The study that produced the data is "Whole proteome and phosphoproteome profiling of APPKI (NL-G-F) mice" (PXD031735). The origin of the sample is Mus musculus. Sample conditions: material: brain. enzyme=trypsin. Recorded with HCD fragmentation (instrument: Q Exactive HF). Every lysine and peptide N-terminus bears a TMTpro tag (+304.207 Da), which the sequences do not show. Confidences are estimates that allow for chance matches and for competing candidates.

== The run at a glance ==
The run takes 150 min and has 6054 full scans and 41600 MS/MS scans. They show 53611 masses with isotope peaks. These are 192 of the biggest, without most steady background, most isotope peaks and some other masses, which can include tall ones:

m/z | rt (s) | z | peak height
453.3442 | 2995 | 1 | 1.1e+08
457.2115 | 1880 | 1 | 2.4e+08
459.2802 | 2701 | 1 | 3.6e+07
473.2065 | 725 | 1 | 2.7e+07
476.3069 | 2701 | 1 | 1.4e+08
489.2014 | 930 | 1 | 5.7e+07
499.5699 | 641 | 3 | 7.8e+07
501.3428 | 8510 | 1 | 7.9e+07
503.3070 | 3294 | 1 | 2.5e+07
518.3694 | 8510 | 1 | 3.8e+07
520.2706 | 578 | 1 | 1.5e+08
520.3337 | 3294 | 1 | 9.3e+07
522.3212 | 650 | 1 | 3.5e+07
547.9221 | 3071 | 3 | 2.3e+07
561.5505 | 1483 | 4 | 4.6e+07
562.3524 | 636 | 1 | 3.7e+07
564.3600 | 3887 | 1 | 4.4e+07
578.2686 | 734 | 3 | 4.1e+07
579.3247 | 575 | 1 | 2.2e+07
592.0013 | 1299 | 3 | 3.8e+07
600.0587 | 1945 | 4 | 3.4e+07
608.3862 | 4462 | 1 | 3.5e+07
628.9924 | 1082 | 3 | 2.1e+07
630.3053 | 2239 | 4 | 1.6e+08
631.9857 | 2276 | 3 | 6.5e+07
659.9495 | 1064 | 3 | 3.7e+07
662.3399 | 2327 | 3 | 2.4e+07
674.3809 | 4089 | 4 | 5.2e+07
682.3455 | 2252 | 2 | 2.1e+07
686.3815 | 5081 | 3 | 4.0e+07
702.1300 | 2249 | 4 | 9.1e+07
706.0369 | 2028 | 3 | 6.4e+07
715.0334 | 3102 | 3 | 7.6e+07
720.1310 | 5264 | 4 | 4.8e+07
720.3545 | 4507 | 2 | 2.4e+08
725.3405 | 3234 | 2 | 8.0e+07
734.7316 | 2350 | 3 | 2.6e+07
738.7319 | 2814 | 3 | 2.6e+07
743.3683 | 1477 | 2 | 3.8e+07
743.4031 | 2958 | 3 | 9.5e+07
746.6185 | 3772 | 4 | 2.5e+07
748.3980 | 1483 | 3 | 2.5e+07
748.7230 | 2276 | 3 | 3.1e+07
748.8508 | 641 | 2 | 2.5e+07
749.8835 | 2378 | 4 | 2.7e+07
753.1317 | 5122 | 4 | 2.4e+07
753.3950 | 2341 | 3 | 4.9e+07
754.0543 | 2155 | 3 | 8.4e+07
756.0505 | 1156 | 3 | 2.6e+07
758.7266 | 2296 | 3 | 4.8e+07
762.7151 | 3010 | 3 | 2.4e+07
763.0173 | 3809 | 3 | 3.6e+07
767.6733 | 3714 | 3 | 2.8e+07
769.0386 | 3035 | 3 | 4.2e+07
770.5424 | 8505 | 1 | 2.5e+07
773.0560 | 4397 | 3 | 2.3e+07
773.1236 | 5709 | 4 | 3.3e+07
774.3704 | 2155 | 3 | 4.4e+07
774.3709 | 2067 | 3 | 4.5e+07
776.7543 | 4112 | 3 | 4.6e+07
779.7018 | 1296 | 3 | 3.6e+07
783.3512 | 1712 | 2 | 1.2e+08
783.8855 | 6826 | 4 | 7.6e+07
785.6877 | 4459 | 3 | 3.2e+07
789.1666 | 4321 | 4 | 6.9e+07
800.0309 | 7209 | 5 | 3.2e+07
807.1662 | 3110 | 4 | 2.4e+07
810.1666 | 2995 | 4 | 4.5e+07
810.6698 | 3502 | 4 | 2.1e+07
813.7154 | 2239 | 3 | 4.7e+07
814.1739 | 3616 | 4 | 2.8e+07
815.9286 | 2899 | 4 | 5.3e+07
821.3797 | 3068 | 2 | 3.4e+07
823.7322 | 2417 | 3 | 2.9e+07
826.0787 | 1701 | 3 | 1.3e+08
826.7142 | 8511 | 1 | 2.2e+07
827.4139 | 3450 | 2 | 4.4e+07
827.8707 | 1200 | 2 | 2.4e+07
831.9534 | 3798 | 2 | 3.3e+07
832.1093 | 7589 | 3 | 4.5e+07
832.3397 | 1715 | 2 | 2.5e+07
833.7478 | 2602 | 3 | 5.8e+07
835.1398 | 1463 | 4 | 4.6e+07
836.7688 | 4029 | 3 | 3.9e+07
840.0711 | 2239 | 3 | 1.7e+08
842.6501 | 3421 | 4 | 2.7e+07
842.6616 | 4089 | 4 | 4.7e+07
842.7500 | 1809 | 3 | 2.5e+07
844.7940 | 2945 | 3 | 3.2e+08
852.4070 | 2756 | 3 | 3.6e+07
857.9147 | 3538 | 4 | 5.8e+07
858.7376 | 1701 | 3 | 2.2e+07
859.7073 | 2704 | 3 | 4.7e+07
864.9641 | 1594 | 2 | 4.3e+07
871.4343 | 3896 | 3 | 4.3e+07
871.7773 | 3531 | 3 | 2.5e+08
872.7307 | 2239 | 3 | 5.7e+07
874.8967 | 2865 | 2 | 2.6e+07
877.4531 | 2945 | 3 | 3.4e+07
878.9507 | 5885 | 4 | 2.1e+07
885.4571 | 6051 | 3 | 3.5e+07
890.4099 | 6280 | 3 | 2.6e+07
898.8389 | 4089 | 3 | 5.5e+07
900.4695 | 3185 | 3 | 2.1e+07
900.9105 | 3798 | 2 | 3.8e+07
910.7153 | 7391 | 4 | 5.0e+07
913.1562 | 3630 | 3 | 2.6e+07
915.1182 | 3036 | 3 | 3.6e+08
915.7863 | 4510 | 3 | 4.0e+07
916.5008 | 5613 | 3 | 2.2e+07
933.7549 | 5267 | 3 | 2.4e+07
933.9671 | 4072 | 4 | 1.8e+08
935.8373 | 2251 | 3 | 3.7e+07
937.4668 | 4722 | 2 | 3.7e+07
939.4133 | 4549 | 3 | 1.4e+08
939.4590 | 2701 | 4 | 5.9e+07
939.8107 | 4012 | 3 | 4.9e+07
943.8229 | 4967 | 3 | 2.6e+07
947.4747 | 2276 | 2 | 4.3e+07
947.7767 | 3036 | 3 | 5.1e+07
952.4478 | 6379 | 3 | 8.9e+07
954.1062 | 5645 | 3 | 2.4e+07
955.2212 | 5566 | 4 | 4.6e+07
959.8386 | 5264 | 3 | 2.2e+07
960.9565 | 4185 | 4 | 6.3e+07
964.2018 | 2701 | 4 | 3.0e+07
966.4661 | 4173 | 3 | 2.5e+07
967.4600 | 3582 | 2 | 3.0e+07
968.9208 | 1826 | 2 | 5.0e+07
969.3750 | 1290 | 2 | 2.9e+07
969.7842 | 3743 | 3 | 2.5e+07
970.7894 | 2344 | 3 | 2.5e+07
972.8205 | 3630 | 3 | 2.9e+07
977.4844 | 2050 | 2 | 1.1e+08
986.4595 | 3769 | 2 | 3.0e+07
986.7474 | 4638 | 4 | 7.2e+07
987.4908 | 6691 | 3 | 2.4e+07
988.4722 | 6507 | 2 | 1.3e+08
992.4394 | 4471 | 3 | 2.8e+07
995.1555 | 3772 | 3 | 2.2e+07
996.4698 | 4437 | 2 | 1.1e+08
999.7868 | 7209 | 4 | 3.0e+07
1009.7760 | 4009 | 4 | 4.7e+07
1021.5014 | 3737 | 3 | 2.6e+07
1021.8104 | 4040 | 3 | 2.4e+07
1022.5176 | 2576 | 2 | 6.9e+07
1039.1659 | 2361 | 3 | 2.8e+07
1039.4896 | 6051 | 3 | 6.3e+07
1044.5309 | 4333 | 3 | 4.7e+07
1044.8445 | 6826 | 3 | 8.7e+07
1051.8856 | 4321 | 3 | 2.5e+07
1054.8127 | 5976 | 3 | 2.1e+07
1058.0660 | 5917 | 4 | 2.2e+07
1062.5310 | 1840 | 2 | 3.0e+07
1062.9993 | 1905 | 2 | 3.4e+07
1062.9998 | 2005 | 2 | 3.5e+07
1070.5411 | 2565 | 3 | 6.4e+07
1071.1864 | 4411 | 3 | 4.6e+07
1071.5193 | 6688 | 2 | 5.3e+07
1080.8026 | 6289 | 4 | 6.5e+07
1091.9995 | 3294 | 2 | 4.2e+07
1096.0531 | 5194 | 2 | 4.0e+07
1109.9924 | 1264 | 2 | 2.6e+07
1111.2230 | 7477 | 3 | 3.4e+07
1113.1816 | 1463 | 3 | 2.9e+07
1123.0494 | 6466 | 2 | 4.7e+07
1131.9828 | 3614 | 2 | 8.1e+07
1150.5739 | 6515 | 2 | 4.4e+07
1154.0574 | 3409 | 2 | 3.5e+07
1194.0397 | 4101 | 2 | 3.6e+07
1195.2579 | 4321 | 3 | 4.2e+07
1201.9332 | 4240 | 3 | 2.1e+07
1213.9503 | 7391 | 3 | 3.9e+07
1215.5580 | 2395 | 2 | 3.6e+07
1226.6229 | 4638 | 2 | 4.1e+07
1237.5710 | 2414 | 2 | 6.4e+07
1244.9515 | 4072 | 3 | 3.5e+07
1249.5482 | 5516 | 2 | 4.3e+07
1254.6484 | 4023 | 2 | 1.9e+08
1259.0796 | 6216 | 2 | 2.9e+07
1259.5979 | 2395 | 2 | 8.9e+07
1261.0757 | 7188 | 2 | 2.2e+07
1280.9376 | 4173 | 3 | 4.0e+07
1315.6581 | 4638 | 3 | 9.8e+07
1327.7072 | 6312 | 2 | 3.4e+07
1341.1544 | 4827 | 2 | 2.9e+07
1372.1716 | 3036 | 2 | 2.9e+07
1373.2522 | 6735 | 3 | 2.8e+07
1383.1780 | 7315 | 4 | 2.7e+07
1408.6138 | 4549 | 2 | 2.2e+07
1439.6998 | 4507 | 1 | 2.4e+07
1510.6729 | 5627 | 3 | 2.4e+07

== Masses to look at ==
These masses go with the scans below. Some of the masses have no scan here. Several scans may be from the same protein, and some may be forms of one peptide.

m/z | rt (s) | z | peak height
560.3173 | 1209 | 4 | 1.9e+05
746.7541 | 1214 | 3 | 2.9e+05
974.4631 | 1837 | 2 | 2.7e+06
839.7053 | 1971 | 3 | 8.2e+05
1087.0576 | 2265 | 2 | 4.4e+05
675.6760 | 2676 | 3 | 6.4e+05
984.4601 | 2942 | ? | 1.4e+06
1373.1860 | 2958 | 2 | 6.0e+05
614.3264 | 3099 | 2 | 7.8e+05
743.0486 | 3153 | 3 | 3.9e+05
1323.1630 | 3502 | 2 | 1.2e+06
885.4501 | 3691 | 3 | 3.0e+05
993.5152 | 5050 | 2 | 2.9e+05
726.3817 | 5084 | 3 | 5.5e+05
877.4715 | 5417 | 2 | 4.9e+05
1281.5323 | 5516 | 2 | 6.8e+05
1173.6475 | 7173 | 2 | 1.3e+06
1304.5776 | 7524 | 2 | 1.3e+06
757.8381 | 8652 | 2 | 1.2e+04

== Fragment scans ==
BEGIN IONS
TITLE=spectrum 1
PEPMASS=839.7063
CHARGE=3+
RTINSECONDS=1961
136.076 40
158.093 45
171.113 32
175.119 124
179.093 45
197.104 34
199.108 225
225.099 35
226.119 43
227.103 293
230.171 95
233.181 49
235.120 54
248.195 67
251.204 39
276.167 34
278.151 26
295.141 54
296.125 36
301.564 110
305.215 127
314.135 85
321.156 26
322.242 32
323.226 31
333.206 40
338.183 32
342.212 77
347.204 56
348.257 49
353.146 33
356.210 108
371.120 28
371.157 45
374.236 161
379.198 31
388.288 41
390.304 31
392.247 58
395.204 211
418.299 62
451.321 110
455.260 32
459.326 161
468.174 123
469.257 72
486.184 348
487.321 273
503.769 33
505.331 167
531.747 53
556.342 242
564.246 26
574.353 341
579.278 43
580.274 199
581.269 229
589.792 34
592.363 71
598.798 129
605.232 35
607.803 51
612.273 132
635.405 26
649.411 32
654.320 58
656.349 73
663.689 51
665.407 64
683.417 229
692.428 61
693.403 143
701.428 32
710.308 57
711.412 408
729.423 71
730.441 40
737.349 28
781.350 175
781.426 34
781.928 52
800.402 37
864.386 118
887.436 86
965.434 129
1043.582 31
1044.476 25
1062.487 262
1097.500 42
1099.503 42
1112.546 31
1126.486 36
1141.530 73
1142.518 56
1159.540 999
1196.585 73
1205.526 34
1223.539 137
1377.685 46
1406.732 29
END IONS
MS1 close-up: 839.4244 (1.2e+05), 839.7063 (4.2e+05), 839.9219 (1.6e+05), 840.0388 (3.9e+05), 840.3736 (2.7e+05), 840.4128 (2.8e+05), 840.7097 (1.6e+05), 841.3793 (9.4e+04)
Ions assigned: 175.12 is y_1, 338.18 is y_2, 395.20 is y_3, 581.27 is y_5, 710.31 is y_6, 781.35 is y_7, 1126.49 is y_10, 1223.54 is y_11, 612.27 is y_11(2+), 392.25 is b_1, 505.33 is b_2, 158.09 is y_1-17, 321.16 is y_2-17, 564.25 is y_5-17, 864.39 is y_8-64, 965.43 is y_9-64, 1062.49 is y_10-64, 1159.54 is y_11-64, 1205.53 is y_11-18, 580.27 is y_11-64(2+), 487.32 is b_2-18, 574.35 is b_3-98, 654.32 is b_3-18, 711.41 is b_4-98, 356.21 is b_4-98(2+), 469.26 is b_6-98(2+), 1196.59 is b_9-98, 598.80 is b_9-98(2+), 296.13 is internal PES-18, 314.14 is internal PES, 371.16 is internal PESG, 486.18 is internal PESGD, 136.08 is imm Y, 305.22 is intact tag
Best candidate: SIS(ph)HPESGDPPTM(ox)AEGEGYR
Reliability: medium, 70%
Also possible: SISHPES(ph)GDPPTM(ox)AEGEGYR - very low, 25%
Too few site-determining ions to place the modification firmly.
From: Acyl-coenzyme A thioesterase 11 (Acot11, Q8VHQ9)

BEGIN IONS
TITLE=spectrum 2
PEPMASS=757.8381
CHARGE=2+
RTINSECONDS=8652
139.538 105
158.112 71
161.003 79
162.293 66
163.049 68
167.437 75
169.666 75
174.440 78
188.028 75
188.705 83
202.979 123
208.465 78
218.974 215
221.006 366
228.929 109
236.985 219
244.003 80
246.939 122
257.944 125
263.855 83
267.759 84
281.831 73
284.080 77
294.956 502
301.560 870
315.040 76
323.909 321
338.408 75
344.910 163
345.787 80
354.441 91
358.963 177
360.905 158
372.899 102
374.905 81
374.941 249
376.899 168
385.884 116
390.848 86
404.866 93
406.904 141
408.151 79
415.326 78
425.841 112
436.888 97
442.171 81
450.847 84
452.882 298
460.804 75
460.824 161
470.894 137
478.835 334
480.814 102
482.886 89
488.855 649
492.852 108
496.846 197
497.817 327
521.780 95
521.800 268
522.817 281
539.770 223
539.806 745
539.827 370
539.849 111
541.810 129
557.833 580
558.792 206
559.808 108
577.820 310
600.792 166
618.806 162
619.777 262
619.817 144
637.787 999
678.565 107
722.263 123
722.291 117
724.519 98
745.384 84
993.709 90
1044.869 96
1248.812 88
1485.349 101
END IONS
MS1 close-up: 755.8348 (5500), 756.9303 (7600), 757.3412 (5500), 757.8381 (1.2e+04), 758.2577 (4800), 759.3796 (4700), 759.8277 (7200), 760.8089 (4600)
Ions assigned: no assignments
Best candidate: unidentified

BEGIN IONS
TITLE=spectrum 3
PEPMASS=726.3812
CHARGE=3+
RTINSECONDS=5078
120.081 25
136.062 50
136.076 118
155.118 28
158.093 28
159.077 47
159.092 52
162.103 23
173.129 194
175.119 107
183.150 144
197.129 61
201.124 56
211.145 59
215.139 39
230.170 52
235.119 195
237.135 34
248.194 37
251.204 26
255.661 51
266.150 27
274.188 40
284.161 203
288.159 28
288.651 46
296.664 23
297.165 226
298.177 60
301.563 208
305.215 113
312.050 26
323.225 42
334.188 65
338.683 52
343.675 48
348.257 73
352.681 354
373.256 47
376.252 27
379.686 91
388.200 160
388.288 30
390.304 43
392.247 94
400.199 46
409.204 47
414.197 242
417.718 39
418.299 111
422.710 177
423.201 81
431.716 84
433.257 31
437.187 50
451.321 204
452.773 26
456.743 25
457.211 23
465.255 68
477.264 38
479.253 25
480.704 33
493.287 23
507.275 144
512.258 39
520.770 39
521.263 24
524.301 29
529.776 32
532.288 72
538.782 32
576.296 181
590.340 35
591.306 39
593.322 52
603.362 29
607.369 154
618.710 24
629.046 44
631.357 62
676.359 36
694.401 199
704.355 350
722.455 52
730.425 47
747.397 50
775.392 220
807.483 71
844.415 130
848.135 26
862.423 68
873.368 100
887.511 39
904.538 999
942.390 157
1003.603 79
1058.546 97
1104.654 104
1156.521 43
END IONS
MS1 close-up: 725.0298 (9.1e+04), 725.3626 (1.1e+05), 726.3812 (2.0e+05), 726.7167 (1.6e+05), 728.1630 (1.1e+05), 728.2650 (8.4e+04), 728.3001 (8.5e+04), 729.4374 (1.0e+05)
Ions assigned: 175.12 is y_1, 274.19 is y_2, 373.26 is y_3, 255.66 is y_4(2+), 607.37 is y_5, 694.40 is y_6, 807.48 is y_7, 904.54 is y_8, 452.77 is y_8(2+), 1003.60 is y_9, 1104.65 is y_10, 392.25 is b_1, 507.28 is b_2, 873.37 is b_5, 158.09 is y_1-17, 493.29 is y_4-17, 590.34 is y_5-17, 887.51 is y_8-17, 576.30 is b_3-98, 704.36 is b_4-98, 775.39 is b_5-98, 862.42 is b_6-98, 942.39 is b_6-18, 1156.52 is b_8-18, 298.18 is internal TVP, 334.19 is internal PHV, 433.26 is internal PHVV, 532.29 is internal PLSPH, 631.36 is internal PLSPHV, 305.22 is intact tag
Best candidate: SDS(ph)QASLTVPLSPHVVR
Reliability: high, 99%
Also possible: none close
From: Guanine nucleotide exchange protein SMCR8 (Smcr8, Q3UMB5)

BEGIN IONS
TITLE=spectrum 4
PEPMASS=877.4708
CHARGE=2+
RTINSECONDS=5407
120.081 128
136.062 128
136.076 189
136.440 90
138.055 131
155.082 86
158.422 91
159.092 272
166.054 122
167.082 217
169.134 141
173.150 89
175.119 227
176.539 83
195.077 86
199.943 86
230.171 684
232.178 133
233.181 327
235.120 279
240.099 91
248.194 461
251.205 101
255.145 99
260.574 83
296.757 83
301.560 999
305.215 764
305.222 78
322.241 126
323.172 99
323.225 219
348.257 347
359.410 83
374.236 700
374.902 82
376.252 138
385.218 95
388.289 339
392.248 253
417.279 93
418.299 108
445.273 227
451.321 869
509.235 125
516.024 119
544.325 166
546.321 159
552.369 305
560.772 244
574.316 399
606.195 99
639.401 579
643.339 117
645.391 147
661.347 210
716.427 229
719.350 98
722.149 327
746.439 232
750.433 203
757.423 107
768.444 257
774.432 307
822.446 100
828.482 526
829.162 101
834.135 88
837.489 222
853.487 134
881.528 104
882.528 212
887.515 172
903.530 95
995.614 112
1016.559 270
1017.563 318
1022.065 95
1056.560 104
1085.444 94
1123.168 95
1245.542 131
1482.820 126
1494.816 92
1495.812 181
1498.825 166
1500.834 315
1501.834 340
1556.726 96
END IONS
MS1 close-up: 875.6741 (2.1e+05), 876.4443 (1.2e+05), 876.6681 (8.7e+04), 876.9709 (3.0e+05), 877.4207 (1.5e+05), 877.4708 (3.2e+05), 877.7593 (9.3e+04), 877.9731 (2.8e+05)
Ions assigned: 451.32 is y_1, 552.37 is y_2, 639.40 is y_3, 768.44 is y_4, 881.53 is y_5, 750.43 is y_4-18, 445.27 is b_2-98, 574.32 is b_3-98, 661.35 is b_4-98, 774.43 is b_5-98, 887.52 is b_6-98, 1016.56 is b_7-98, 305.22 is intact tag, 882.53 is y_5 isotope, 1017.56 is b_7-98 isotope
Best candidate: S(ph)AESLLESTK at M+1
Reliability: fairly high, 95%
Also possible: none close
From: Sorbin and SH3 domain-containing protein 1 (Sorbs1, Q62417)

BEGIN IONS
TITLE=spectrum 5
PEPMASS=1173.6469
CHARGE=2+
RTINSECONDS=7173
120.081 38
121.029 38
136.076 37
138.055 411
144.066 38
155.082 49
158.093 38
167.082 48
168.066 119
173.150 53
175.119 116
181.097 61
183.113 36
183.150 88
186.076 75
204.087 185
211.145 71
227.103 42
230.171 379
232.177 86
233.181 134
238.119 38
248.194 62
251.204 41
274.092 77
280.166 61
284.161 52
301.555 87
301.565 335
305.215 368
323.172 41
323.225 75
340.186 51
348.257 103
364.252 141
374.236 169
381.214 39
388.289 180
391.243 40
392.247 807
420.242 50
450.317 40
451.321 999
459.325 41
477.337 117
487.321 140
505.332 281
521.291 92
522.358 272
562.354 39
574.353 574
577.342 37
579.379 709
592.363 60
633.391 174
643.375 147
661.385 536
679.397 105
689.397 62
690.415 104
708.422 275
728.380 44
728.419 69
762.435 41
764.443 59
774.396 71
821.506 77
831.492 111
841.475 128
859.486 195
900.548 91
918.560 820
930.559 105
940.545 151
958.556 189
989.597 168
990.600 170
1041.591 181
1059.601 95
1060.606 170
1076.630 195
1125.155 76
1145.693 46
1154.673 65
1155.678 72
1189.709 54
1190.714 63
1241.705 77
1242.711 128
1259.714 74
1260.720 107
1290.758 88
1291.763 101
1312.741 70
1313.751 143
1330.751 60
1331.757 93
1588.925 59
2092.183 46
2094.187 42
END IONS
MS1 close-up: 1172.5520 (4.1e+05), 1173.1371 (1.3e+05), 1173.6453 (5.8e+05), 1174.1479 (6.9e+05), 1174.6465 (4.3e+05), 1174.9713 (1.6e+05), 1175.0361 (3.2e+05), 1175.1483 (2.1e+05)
Ions assigned: 451.32 is y_1, 522.36 is y_2, 579.38 is y_3, 708.42 is y_4, 821.51 is y_5, 918.56 is y_6, 989.60 is y_7, 1076.63 is y_8, 1189.71 is y_9, 1290.76 is y_10, 392.25 is b_1, 505.33 is b_2, 592.36 is b_3, 679.40 is b_4, 562.35 is y_3-17, 690.42 is y_4-18, 900.55 is y_6-18, 487.32 is b_2-18, 574.35 is b_3-18, 661.39 is b_4-18, 859.49 is b_6-98, 958.56 is b_7-98, 1059.60 is b_8-98, 1259.71 is b_10-98, 1330.75 is b_11-98, 364.25 is a_1, 477.34 is a_2, 183.15 is internal PL-28, 211.15 is internal PL, 340.19 is internal PLE, 305.22 is intact tag, 990.60 is y_7 isotope, 1190.71 is y_9 isotope, 1260.72 is b_10-98 isotope, 1291.76 is y_10 isotope, 1331.76 is b_11-98 isotope
Best candidate: SLSSPT(ph)VTLSAPLEGAK
Reliability: medium, 65%
Also possible: SLSS(ph)PTVTLSAPLEGAK - very low, 30%
Too few site-determining ions to place the modification firmly.
From: E3 ubiquitin-protein ligase NEDD4-like (Nedd4l, Q8CFI0)

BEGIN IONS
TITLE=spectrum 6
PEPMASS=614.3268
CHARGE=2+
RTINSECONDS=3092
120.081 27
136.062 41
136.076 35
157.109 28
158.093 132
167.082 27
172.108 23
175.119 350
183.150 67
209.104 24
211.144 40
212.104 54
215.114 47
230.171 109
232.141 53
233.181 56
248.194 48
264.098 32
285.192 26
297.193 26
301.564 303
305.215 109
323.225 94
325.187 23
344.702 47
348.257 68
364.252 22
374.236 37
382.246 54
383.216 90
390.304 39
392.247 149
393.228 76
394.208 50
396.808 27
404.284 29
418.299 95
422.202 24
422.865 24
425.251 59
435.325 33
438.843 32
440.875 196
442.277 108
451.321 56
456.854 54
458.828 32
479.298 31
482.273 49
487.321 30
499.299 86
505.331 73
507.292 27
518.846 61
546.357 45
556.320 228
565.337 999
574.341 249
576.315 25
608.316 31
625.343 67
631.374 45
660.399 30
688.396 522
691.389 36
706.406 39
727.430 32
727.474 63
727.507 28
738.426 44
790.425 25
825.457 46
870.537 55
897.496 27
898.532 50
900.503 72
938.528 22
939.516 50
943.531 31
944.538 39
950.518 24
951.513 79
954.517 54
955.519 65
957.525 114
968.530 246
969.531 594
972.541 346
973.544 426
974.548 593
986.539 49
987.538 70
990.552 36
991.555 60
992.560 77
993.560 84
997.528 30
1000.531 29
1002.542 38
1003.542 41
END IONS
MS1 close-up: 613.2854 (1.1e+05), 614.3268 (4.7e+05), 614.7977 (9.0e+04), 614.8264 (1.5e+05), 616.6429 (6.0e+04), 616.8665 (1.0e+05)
Ions assigned: 175.12 is y_1, 232.14 is y_2, 442.28 is y_4, 499.30 is y_5, 556.32 is y_6, 392.25 is b_1, 505.33 is b_2, 157.11 is y_1-18, 158.09 is y_1-17, 215.11 is y_2-17, 425.25 is y_4-17, 482.27 is y_5-17, 625.34 is y_7-98, 738.43 is y_8-98, 487.32 is b_2-18, 631.37 is b_4-98, 688.40 is b_5-98, 898.53 is b_7-98, 364.25 is a_1, 565.34 is p-98(2+), 212.10 is internal GGP, 325.19 is internal GGPL, 305.22 is intact tag
Best candidate: SLS(ph)GGPLGR
Reliability: high, 99%
Also possible: none close
From: Transmembrane protein 151A (Tmem151a, Q6GQT5)

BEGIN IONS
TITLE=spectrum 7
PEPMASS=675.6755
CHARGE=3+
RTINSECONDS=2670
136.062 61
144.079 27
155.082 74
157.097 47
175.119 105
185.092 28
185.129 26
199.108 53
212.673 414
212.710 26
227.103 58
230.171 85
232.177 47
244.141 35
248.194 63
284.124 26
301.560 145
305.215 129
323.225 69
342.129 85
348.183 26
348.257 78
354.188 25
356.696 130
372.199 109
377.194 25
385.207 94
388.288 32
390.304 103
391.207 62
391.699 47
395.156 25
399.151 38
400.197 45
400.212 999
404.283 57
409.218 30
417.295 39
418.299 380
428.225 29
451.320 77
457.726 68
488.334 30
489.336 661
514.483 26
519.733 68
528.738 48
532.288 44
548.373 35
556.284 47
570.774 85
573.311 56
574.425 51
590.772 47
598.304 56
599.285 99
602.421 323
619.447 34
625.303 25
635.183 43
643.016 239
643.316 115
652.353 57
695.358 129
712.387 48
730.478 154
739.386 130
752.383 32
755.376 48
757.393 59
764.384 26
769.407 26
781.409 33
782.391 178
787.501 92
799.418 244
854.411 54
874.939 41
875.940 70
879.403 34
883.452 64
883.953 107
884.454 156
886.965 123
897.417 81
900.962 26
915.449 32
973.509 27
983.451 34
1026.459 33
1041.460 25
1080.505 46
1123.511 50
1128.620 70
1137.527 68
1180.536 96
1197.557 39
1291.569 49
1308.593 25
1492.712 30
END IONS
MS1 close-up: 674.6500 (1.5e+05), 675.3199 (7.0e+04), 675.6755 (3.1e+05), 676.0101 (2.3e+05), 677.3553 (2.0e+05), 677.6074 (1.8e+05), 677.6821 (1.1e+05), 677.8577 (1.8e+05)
Ions assigned: 175.12 is y_1, 418.30 is b_1, 489.34 is b_2, 602.42 is b_3, 730.48 is b_4, 787.50 is b_5, 1128.62 is b_8, 244.14 is y_2-98, 372.20 is y_3-98, 712.39 is y_6-98, 356.70 is y_6-98(2+), 799.42 is y_7-98, 400.21 is y_7-98(2+), 457.73 is y_8-98(2+), 570.77 is y_10-98(2+), 1197.56 is y_11-98, 599.29 is y_11-98(2+), 755.38 is y_14-98(2+), 390.30 is a_1, 574.43 is a_3, 643.02 is p-98(3+), 155.08 is internal GP, 157.10 is internal SP-28, 185.09 is internal SP, 185.13 is internal AI, 199.11 is internal PE-28, 227.10 is internal PE, 284.12 is internal GPE, 342.13 is internal PED, 399.15 is internal GPED, 428.23 is internal SPSR, 305.22 is intact tag
Best candidate: LAIQGPEDSPSRQS(ph)R
Reliability: fairly high, 85%
Also possible: LAIQGPEDSPS(ph)RQSR - very low, 10%
Too few site-determining ions to place the modification firmly.
From: Myeloid leukemia factor 2 (Mlf2, Q99KX1)

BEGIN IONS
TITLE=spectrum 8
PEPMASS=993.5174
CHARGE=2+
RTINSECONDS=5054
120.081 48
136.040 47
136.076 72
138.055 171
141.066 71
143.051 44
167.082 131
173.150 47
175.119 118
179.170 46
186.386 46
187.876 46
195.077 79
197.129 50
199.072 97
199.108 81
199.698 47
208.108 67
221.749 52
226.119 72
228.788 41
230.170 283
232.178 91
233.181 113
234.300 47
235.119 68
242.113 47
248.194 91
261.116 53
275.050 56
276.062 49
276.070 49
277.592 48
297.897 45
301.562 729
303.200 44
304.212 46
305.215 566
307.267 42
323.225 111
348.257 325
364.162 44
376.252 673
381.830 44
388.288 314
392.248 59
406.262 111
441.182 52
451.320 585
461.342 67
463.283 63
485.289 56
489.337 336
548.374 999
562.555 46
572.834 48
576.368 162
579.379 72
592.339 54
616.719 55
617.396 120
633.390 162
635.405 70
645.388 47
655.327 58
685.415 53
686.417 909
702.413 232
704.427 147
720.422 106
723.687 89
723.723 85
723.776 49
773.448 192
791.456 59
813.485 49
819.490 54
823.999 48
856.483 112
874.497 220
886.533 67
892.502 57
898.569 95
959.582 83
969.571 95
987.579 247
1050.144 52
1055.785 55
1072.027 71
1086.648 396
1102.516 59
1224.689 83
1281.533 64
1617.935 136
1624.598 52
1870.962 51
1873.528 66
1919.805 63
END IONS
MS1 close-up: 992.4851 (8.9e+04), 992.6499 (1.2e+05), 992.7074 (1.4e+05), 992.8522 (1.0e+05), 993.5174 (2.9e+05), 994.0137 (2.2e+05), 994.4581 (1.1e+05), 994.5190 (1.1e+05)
Ions assigned: 451.32 is y_1, 548.37 is y_2, 635.41 is y_3, 376.25 is b_1, 489.34 is b_2, 576.37 is b_3, 633.39 is b_4, 720.42 is b_5, 791.46 is b_6, 617.40 is y_3-18, 704.43 is y_4-98, 702.41 is b_5-18, 773.45 is b_6-18, 874.50 is b_7-98, 987.58 is b_8-98, 1086.65 is b_9-98, 348.26 is a_1, 461.34 is a_2, 305.22 is intact tag
Best candidate: ALSGSAT(ph)LVS(ph)SPK
Reliability: low, 55%
Also possible: ALSGSAT(ph)LVSS(ph)PK - low, 40%
Too few site-determining ions to place the modification firmly.
From: Transmembrane and coiled-coil domains protein 2 (Tmcc2, Q80W04)

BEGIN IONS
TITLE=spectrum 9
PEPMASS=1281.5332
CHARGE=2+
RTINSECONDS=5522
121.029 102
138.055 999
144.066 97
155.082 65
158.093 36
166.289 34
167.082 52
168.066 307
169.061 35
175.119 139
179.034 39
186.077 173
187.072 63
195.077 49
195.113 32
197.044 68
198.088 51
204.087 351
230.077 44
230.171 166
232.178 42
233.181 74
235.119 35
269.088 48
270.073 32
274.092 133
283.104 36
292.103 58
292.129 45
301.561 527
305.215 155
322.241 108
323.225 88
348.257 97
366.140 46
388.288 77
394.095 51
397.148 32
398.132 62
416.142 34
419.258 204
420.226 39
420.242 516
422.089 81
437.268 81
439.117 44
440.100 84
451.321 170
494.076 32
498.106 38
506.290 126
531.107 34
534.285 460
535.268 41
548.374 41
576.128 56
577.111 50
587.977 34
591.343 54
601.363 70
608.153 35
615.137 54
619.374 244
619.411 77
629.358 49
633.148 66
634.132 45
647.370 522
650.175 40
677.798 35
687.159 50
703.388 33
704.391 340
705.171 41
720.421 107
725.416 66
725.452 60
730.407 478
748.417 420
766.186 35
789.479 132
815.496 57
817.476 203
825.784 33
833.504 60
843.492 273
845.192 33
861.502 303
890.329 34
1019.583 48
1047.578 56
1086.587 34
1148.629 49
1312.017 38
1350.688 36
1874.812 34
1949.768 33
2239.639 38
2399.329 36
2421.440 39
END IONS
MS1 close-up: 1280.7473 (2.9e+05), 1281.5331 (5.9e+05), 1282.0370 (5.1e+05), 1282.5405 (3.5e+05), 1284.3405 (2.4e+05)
Ions assigned: no assignments
Best candidate: unidentified

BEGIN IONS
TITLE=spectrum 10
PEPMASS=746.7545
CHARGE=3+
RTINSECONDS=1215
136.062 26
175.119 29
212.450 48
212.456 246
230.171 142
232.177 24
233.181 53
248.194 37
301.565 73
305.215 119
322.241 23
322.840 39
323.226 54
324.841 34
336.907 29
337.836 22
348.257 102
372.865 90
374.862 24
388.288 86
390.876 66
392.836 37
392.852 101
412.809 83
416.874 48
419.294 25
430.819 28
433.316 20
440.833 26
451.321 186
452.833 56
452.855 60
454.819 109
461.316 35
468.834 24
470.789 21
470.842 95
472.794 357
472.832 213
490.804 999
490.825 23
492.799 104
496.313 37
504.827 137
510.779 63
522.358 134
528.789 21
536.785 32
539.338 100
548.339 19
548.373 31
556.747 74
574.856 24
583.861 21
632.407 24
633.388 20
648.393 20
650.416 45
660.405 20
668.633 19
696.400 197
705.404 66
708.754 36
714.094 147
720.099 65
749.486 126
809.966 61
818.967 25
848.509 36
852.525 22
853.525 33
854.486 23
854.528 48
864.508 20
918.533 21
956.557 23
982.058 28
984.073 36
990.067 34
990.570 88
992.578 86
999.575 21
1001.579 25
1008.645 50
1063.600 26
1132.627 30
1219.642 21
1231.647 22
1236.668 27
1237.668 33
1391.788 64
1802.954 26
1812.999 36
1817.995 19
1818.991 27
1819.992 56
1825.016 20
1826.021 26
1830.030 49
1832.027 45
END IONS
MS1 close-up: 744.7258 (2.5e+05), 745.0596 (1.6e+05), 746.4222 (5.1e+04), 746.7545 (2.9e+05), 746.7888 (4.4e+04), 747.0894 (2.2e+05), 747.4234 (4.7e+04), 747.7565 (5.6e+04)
Ions assigned: 451.32 is y_1, 522.36 is y_2, 650.42 is y_3, 749.49 is y_4, 864.51 is y_5, 992.58 is y_6, 1063.60 is y_7, 461.32 is b_1, 1008.65 is b_3, 504.83 is b_3(2+), 632.41 is y_3-18, 633.39 is y_3-17, 1132.63 is y_8-98, 496.31 is b_3-17(2+), 539.34 is b_4-98(2+), 574.86 is b_5-98(2+), 1391.79 is b_7-98, 696.40 is b_7-98(2+), 809.97 is b_9-98(2+), 714.09 is p-98(3+), 305.22 is intact tag
Best candidate: RKDS(ph)AQDVQAK
Reliability: high, 99%
Also possible: none close
From: Protein flightless-1 homolog (Flii, Q9JJ28)

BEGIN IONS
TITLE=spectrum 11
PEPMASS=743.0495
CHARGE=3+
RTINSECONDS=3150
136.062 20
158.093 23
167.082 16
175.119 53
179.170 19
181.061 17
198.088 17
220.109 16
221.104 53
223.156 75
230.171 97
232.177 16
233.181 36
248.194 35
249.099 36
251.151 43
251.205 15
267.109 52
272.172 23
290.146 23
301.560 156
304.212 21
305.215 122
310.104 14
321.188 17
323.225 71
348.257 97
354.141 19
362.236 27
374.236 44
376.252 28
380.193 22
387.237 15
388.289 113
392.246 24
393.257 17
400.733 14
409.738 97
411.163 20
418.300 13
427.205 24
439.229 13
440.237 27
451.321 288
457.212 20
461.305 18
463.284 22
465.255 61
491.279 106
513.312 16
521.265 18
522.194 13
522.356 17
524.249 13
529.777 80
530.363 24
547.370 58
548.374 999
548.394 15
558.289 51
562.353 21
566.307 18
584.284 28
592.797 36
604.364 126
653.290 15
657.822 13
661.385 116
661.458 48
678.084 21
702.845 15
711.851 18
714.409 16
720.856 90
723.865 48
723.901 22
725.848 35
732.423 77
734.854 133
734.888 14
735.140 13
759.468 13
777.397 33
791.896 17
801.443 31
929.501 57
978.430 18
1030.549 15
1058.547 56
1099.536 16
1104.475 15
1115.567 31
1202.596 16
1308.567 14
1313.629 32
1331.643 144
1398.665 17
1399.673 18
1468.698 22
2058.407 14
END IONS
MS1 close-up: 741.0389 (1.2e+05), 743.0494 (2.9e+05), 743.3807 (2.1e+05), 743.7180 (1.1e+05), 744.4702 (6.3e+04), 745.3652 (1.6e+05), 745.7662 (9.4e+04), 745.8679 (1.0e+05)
Ions assigned: 451.32 is y_1, 548.37 is y_2, 661.46 is y_3, 362.24 is b_1, 491.28 is b_2, 604.36 is b_3, 661.39 is b_4, 732.42 is b_5, 530.36 is y_2-18, 734.89 is y_11-98(2+), 714.41 is b_5-18, 801.44 is b_6-98, 929.50 is b_7-98, 1058.55 is b_8-98, 1115.57 is b_9-98, 1202.60 is b_10-98, 1331.64 is b_11-98, 1468.70 is b_12-98, 734.85 is b_12-98(2+), 463.28 is a_2, 223.16 is internal HI-28, 249.10 is internal EH-18, 251.15 is internal HI, 267.11 is internal EH, 354.14 is internal SEH, 380.19 is internal EHI, 411.16 is internal GSEH, 305.22 is intact tag
Best candidate: GELGAS(ph)QEGSEHIPK
Reliability: high, 99%
Also possible: none close
From: Sorbin and SH3 domain-containing protein 1 (Sorbs1, Q62417)

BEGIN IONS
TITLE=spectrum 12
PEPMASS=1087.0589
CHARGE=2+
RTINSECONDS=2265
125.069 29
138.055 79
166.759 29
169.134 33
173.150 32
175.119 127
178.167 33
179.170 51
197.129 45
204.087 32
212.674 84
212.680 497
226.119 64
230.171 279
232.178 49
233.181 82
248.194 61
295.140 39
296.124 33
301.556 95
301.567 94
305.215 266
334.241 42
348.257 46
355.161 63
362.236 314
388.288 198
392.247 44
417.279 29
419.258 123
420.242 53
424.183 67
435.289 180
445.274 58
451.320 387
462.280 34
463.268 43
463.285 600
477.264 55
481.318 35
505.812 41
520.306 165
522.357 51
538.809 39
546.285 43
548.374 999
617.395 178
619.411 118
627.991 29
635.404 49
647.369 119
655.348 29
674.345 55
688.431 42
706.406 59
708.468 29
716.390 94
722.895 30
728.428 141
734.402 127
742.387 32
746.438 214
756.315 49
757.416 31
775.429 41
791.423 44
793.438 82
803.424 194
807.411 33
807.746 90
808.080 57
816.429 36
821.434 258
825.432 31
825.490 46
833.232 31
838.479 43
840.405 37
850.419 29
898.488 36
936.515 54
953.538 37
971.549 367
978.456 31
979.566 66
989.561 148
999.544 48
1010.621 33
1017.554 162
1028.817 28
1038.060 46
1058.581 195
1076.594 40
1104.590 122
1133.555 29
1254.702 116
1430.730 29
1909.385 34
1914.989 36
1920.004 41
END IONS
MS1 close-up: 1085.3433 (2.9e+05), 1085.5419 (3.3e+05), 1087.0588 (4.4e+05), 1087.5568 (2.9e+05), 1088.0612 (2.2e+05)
Ions assigned: 451.32 is y_1, 548.37 is y_2, 362.24 is b_1, 463.29 is b_2, 647.37 is b_4, 734.40 is b_5, 821.43 is b_6, 1017.55 is b_8, 1104.59 is b_9, 617.40 is y_3-98, 746.44 is y_4-98, 971.55 is y_6-98, 1058.58 is y_7-98, 1254.70 is y_9-98, 445.27 is b_2-18, 716.39 is b_5-18, 803.42 is b_6-18, 999.54 is b_8-18, 334.24 is a_1, 435.29 is a_2, 706.41 is a_5, 793.44 is a_6, 989.56 is a_8, 1076.59 is a_9, 1038.06 is p-98(2+), 169.13 is internal PV-28, 197.13 is internal PV, 226.12 is internal PQ, 355.16 is internal PQE, 305.22 is intact tag
Best candidate: GTPSSSPVSPQES(ph)PK
Reliability: fairly high, 90%
Also possible: GTPSSSPVS(ph)PQESPK - very low, 10%
Too few site-determining ions to place the modification firmly.
From: Sorbin and SH3 domain-containing protein 1 (Sorbs1, Q62417)

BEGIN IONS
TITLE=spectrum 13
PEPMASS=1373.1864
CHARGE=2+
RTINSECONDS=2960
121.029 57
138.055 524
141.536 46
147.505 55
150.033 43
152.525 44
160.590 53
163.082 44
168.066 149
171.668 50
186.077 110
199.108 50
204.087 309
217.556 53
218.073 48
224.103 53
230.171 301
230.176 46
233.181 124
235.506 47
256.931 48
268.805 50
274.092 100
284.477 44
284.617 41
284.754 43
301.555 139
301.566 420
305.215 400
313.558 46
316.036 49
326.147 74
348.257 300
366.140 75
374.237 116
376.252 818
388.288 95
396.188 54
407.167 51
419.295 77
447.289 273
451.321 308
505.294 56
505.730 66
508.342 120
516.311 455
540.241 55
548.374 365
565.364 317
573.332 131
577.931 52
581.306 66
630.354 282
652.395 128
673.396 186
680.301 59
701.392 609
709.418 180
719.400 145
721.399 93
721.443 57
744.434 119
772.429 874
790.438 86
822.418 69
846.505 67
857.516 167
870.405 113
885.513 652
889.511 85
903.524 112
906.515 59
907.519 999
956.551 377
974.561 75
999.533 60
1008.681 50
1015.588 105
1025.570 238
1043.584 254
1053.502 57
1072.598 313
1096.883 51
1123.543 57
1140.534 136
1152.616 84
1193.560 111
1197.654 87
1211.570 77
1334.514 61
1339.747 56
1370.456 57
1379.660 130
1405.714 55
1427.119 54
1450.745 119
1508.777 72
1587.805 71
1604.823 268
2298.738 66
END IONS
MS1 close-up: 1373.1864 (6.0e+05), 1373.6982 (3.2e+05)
Ions assigned: 451.32 is y_1, 508.34 is y_2, 565.36 is y_3, 652.40 is y_4, 709.42 is y_5, 907.52 is y_7, 1152.62 is y_10, 1450.75 is y_14, 1604.82 is y_16, 376.25 is b_1, 447.29 is b_2, 870.41 is b_7, 889.51 is y_7-18, 1587.81 is y_16-17, 516.31 is b_3-98, 573.33 is b_4-98, 630.35 is b_5-98, 701.39 is b_6-98, 772.43 is b_7-98, 885.51 is b_8-98, 956.55 is b_9-98, 1043.58 is b_10-98, 1123.54 is b_10-18, 1197.65 is b_12-98, 348.26 is a_1, 419.30 is a_2, 199.11 is internal TP, 396.19 is internal PGPGS, 305.22 is intact tag
Best candidate: AAS(ph)GGAALASPGPGSGSGTPTGSGGK
Reliability: high, 99%
Also possible: none close
From: Ras-interacting protein 1 (Rasip1, Q3U0S6)

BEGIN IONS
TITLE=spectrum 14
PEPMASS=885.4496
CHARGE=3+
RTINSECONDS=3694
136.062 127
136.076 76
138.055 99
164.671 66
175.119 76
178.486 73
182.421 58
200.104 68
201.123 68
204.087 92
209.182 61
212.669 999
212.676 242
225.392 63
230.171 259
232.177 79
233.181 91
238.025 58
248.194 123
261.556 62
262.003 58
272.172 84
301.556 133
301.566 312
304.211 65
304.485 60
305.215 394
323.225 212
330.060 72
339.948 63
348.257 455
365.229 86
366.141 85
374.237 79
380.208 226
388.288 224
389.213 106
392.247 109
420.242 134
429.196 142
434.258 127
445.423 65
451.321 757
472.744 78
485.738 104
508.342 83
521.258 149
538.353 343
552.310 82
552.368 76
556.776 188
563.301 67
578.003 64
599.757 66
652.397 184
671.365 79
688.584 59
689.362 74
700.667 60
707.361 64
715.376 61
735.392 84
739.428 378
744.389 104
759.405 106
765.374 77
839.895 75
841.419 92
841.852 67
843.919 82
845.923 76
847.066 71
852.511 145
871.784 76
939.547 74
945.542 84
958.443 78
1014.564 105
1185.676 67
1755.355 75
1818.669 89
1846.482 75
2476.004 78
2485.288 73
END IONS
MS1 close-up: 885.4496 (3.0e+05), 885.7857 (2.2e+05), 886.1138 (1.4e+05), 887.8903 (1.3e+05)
Ions assigned: 451.32 is y_1, 538.35 is y_2, 652.40 is y_3, 739.43 is y_4, 852.51 is y_5, 939.55 is y_6, 429.20 is b_4(2+), 485.74 is b_5(2+), 521.26 is b_6(2+), 556.78 is b_7(2+), 759.41 is b_4-98, 380.21 is b_4-98(2+), 1014.56 is b_7-98, 671.37 is b_10-98(2+), 305.22 is intact tag
Best candidate: NRS(ph)DIAAAQQSGMSLSNSK at M+1
Reliability: high, 98%
Also possible: none close
From: Septin 8 (Septin8, B1AQZ0)

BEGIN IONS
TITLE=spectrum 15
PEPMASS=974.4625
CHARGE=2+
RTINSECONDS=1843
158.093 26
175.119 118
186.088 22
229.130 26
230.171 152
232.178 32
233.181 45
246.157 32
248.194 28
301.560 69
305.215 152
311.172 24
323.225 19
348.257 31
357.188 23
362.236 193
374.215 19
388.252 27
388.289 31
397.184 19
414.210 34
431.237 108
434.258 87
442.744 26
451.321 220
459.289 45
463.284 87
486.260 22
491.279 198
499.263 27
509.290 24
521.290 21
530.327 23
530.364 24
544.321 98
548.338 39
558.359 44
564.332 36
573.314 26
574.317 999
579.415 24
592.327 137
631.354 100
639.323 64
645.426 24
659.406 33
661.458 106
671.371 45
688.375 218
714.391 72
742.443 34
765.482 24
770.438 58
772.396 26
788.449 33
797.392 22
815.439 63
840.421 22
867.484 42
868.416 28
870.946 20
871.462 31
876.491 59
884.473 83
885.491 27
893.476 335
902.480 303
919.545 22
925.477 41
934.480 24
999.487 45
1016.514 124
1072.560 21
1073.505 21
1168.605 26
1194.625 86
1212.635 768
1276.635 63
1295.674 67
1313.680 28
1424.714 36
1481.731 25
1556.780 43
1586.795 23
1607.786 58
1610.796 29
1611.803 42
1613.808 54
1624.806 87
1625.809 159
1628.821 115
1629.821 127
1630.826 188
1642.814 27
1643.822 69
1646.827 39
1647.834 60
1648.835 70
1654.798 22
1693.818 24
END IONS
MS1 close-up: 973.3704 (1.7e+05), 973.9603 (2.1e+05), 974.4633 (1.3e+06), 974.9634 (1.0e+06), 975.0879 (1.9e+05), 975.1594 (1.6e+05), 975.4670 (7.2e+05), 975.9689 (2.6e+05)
Ions assigned: 175.12 is y_1, 246.16 is y_2, 374.22 is y_3, 431.24 is y_4, 544.32 is y_5, 631.35 is y_6, 1276.64 is y_12, 362.24 is b_1, 491.28 is b_2, 868.42 is b_5, 158.09 is y_1-17, 229.13 is y_2-17, 357.19 is y_3-17, 414.21 is y_4-17, 714.39 is y_7-64, 815.44 is y_8-64, 1016.51 is y_10-64, 1212.64 is y_12-64, 574.32 is b_3-98, 671.37 is b_4-98, 770.44 is b_5-98, 884.47 is b_6-98, 1072.56 is b_8-98, 463.28 is a_2, 840.42 is a_5, 925.48 is p-98(2+), 311.17 is internal PVN, 305.22 is intact tag
Best candidate: GET(ph)PVNSTM(ox)SIGQAR
Reliability: high, 98%
Also possible: none close
From: Guanine nucleotide-binding protein G(I)/G(S)/G(O) subunit gamma-3 (Gng3, P63216)

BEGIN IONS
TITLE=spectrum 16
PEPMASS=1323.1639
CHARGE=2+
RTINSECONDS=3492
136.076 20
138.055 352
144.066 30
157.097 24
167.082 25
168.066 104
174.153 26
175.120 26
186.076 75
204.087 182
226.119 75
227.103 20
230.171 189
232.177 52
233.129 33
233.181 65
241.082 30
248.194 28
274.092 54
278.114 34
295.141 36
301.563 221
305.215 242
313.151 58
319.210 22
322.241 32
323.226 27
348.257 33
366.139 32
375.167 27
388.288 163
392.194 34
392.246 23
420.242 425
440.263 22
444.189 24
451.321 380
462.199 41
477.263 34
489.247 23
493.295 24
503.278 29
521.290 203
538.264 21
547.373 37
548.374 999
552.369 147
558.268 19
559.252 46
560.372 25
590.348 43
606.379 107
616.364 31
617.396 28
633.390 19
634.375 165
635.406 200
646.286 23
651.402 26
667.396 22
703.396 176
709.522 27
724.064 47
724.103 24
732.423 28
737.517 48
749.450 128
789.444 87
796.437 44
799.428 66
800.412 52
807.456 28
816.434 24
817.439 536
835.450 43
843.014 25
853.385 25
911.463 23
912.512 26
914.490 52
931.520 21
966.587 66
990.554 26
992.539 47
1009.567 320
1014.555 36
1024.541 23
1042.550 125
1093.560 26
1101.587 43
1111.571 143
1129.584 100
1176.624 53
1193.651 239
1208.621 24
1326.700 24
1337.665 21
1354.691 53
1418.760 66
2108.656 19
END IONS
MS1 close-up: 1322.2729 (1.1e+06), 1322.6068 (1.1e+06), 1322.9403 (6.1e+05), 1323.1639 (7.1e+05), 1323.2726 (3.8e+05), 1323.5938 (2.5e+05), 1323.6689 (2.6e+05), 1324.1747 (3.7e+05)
Ions assigned: 451.32 is y_1, 548.37 is y_2, 635.41 is y_3, 749.45 is y_4, 912.51 is y_5, 1009.57 is y_6, 1193.65 is y_8, 1418.76 is y_10, 420.24 is b_1, 521.29 is b_2, 634.38 is b_3, 835.45 is b_5, 617.40 is y_3-18, 732.42 is y_4-17, 992.54 is y_6-17, 1176.62 is y_8-17, 503.28 is b_2-18, 616.36 is b_3-18, 703.40 is b_4-18, 817.44 is b_5-18, 914.49 is b_6-18, 1042.55 is b_7-18, 1129.58 is b_8-98, 1354.69 is b_10-98, 392.25 is a_1, 493.30 is a_2, 606.38 is a_3, 807.46 is a_5, 226.12 is internal PQ, 278.11 is internal YN, 295.14 is internal QPS-18, 313.15 is internal QPS, 375.17 is internal PYN, 462.20 is internal SPYN, 559.25 is internal PSPYN, 646.29 is internal PSPYNS, 136.08 is imm Y, 305.22 is intact tag
Best candidate: DTLSNPQS(ph)PQPSPYNSPK
Reliability: high, 98%
Also possible: none close
From: E3 ubiquitin-protein ligase NEDD4-like (Nedd4l, Q8CFI0)

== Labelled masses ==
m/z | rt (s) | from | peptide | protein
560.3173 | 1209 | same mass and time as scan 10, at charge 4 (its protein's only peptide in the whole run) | RKDS(ph)AQDVQAK | Flii (rests on one peptide)
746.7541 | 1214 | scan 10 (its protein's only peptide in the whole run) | RKDS(ph)AQDVQAK | Flii (rests on one peptide)
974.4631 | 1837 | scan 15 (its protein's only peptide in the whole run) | GET(ph)PVNSTM(ox)SIGQAR | Gng3 (rests on one peptide)
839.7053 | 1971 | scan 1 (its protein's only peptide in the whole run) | SIS(ph)HPESGDPPTM(ox)AEGEGYR (site uncertain) | Acot11 (rests on one peptide)
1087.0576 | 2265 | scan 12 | GTPSSSPVSPQES(ph)PK (site uncertain) | Sorbs1
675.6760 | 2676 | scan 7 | LAIQGPEDSPSRQS(ph)R (site uncertain) | Mlf2
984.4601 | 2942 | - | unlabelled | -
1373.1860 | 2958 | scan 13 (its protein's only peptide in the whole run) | AAS(ph)GGAALASPGPGSGSGTPTGSGGK | Rasip1 (rests on one peptide)
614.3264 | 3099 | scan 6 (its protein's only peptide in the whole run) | SLS(ph)GGPLGR | Tmem151a (rests on one peptide)
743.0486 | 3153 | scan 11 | GELGAS(ph)QEGSEHIPK | Sorbs1
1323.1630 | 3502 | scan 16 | DTLSNPQS(ph)PQPSPYNSPK | Nedd4l
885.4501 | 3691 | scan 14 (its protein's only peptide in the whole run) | NRS(ph)DIAAAQQSGMSLSNSK at M+1 | Septin8 (rests on one peptide)
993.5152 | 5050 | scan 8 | ALSGSAT(ph)LVS(ph)SPK (site uncertain) | Tmcc2
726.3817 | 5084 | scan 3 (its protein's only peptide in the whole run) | SDS(ph)QASLTVPLSPHVVR | Smcr8 (rests on one peptide)
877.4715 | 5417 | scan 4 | S(ph)AESLLESTK at M+1 | Sorbs1
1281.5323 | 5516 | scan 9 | unlabelled | -
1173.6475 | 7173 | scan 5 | SLSSPT(ph)VTLSAPLEGAK (site uncertain) | Nedd4l
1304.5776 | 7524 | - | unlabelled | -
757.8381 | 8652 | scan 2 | unlabelled | -

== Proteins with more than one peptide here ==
- Scans 4, 11 and 12: 3 peptides of Sorbin and SH3 domain-containing protein 1 (Sorbs1, Q62417). These scans cover residues 50-64, 661-675 and 722-731 of its 1290 residues.
- Scans 5 and 16: 2 peptides of E3 ubiquitin-protein ligase NEDD4-like (Nedd4l, Q8CFI0). These scans cover residues 475-491 and 501-518 of its 1004 residues.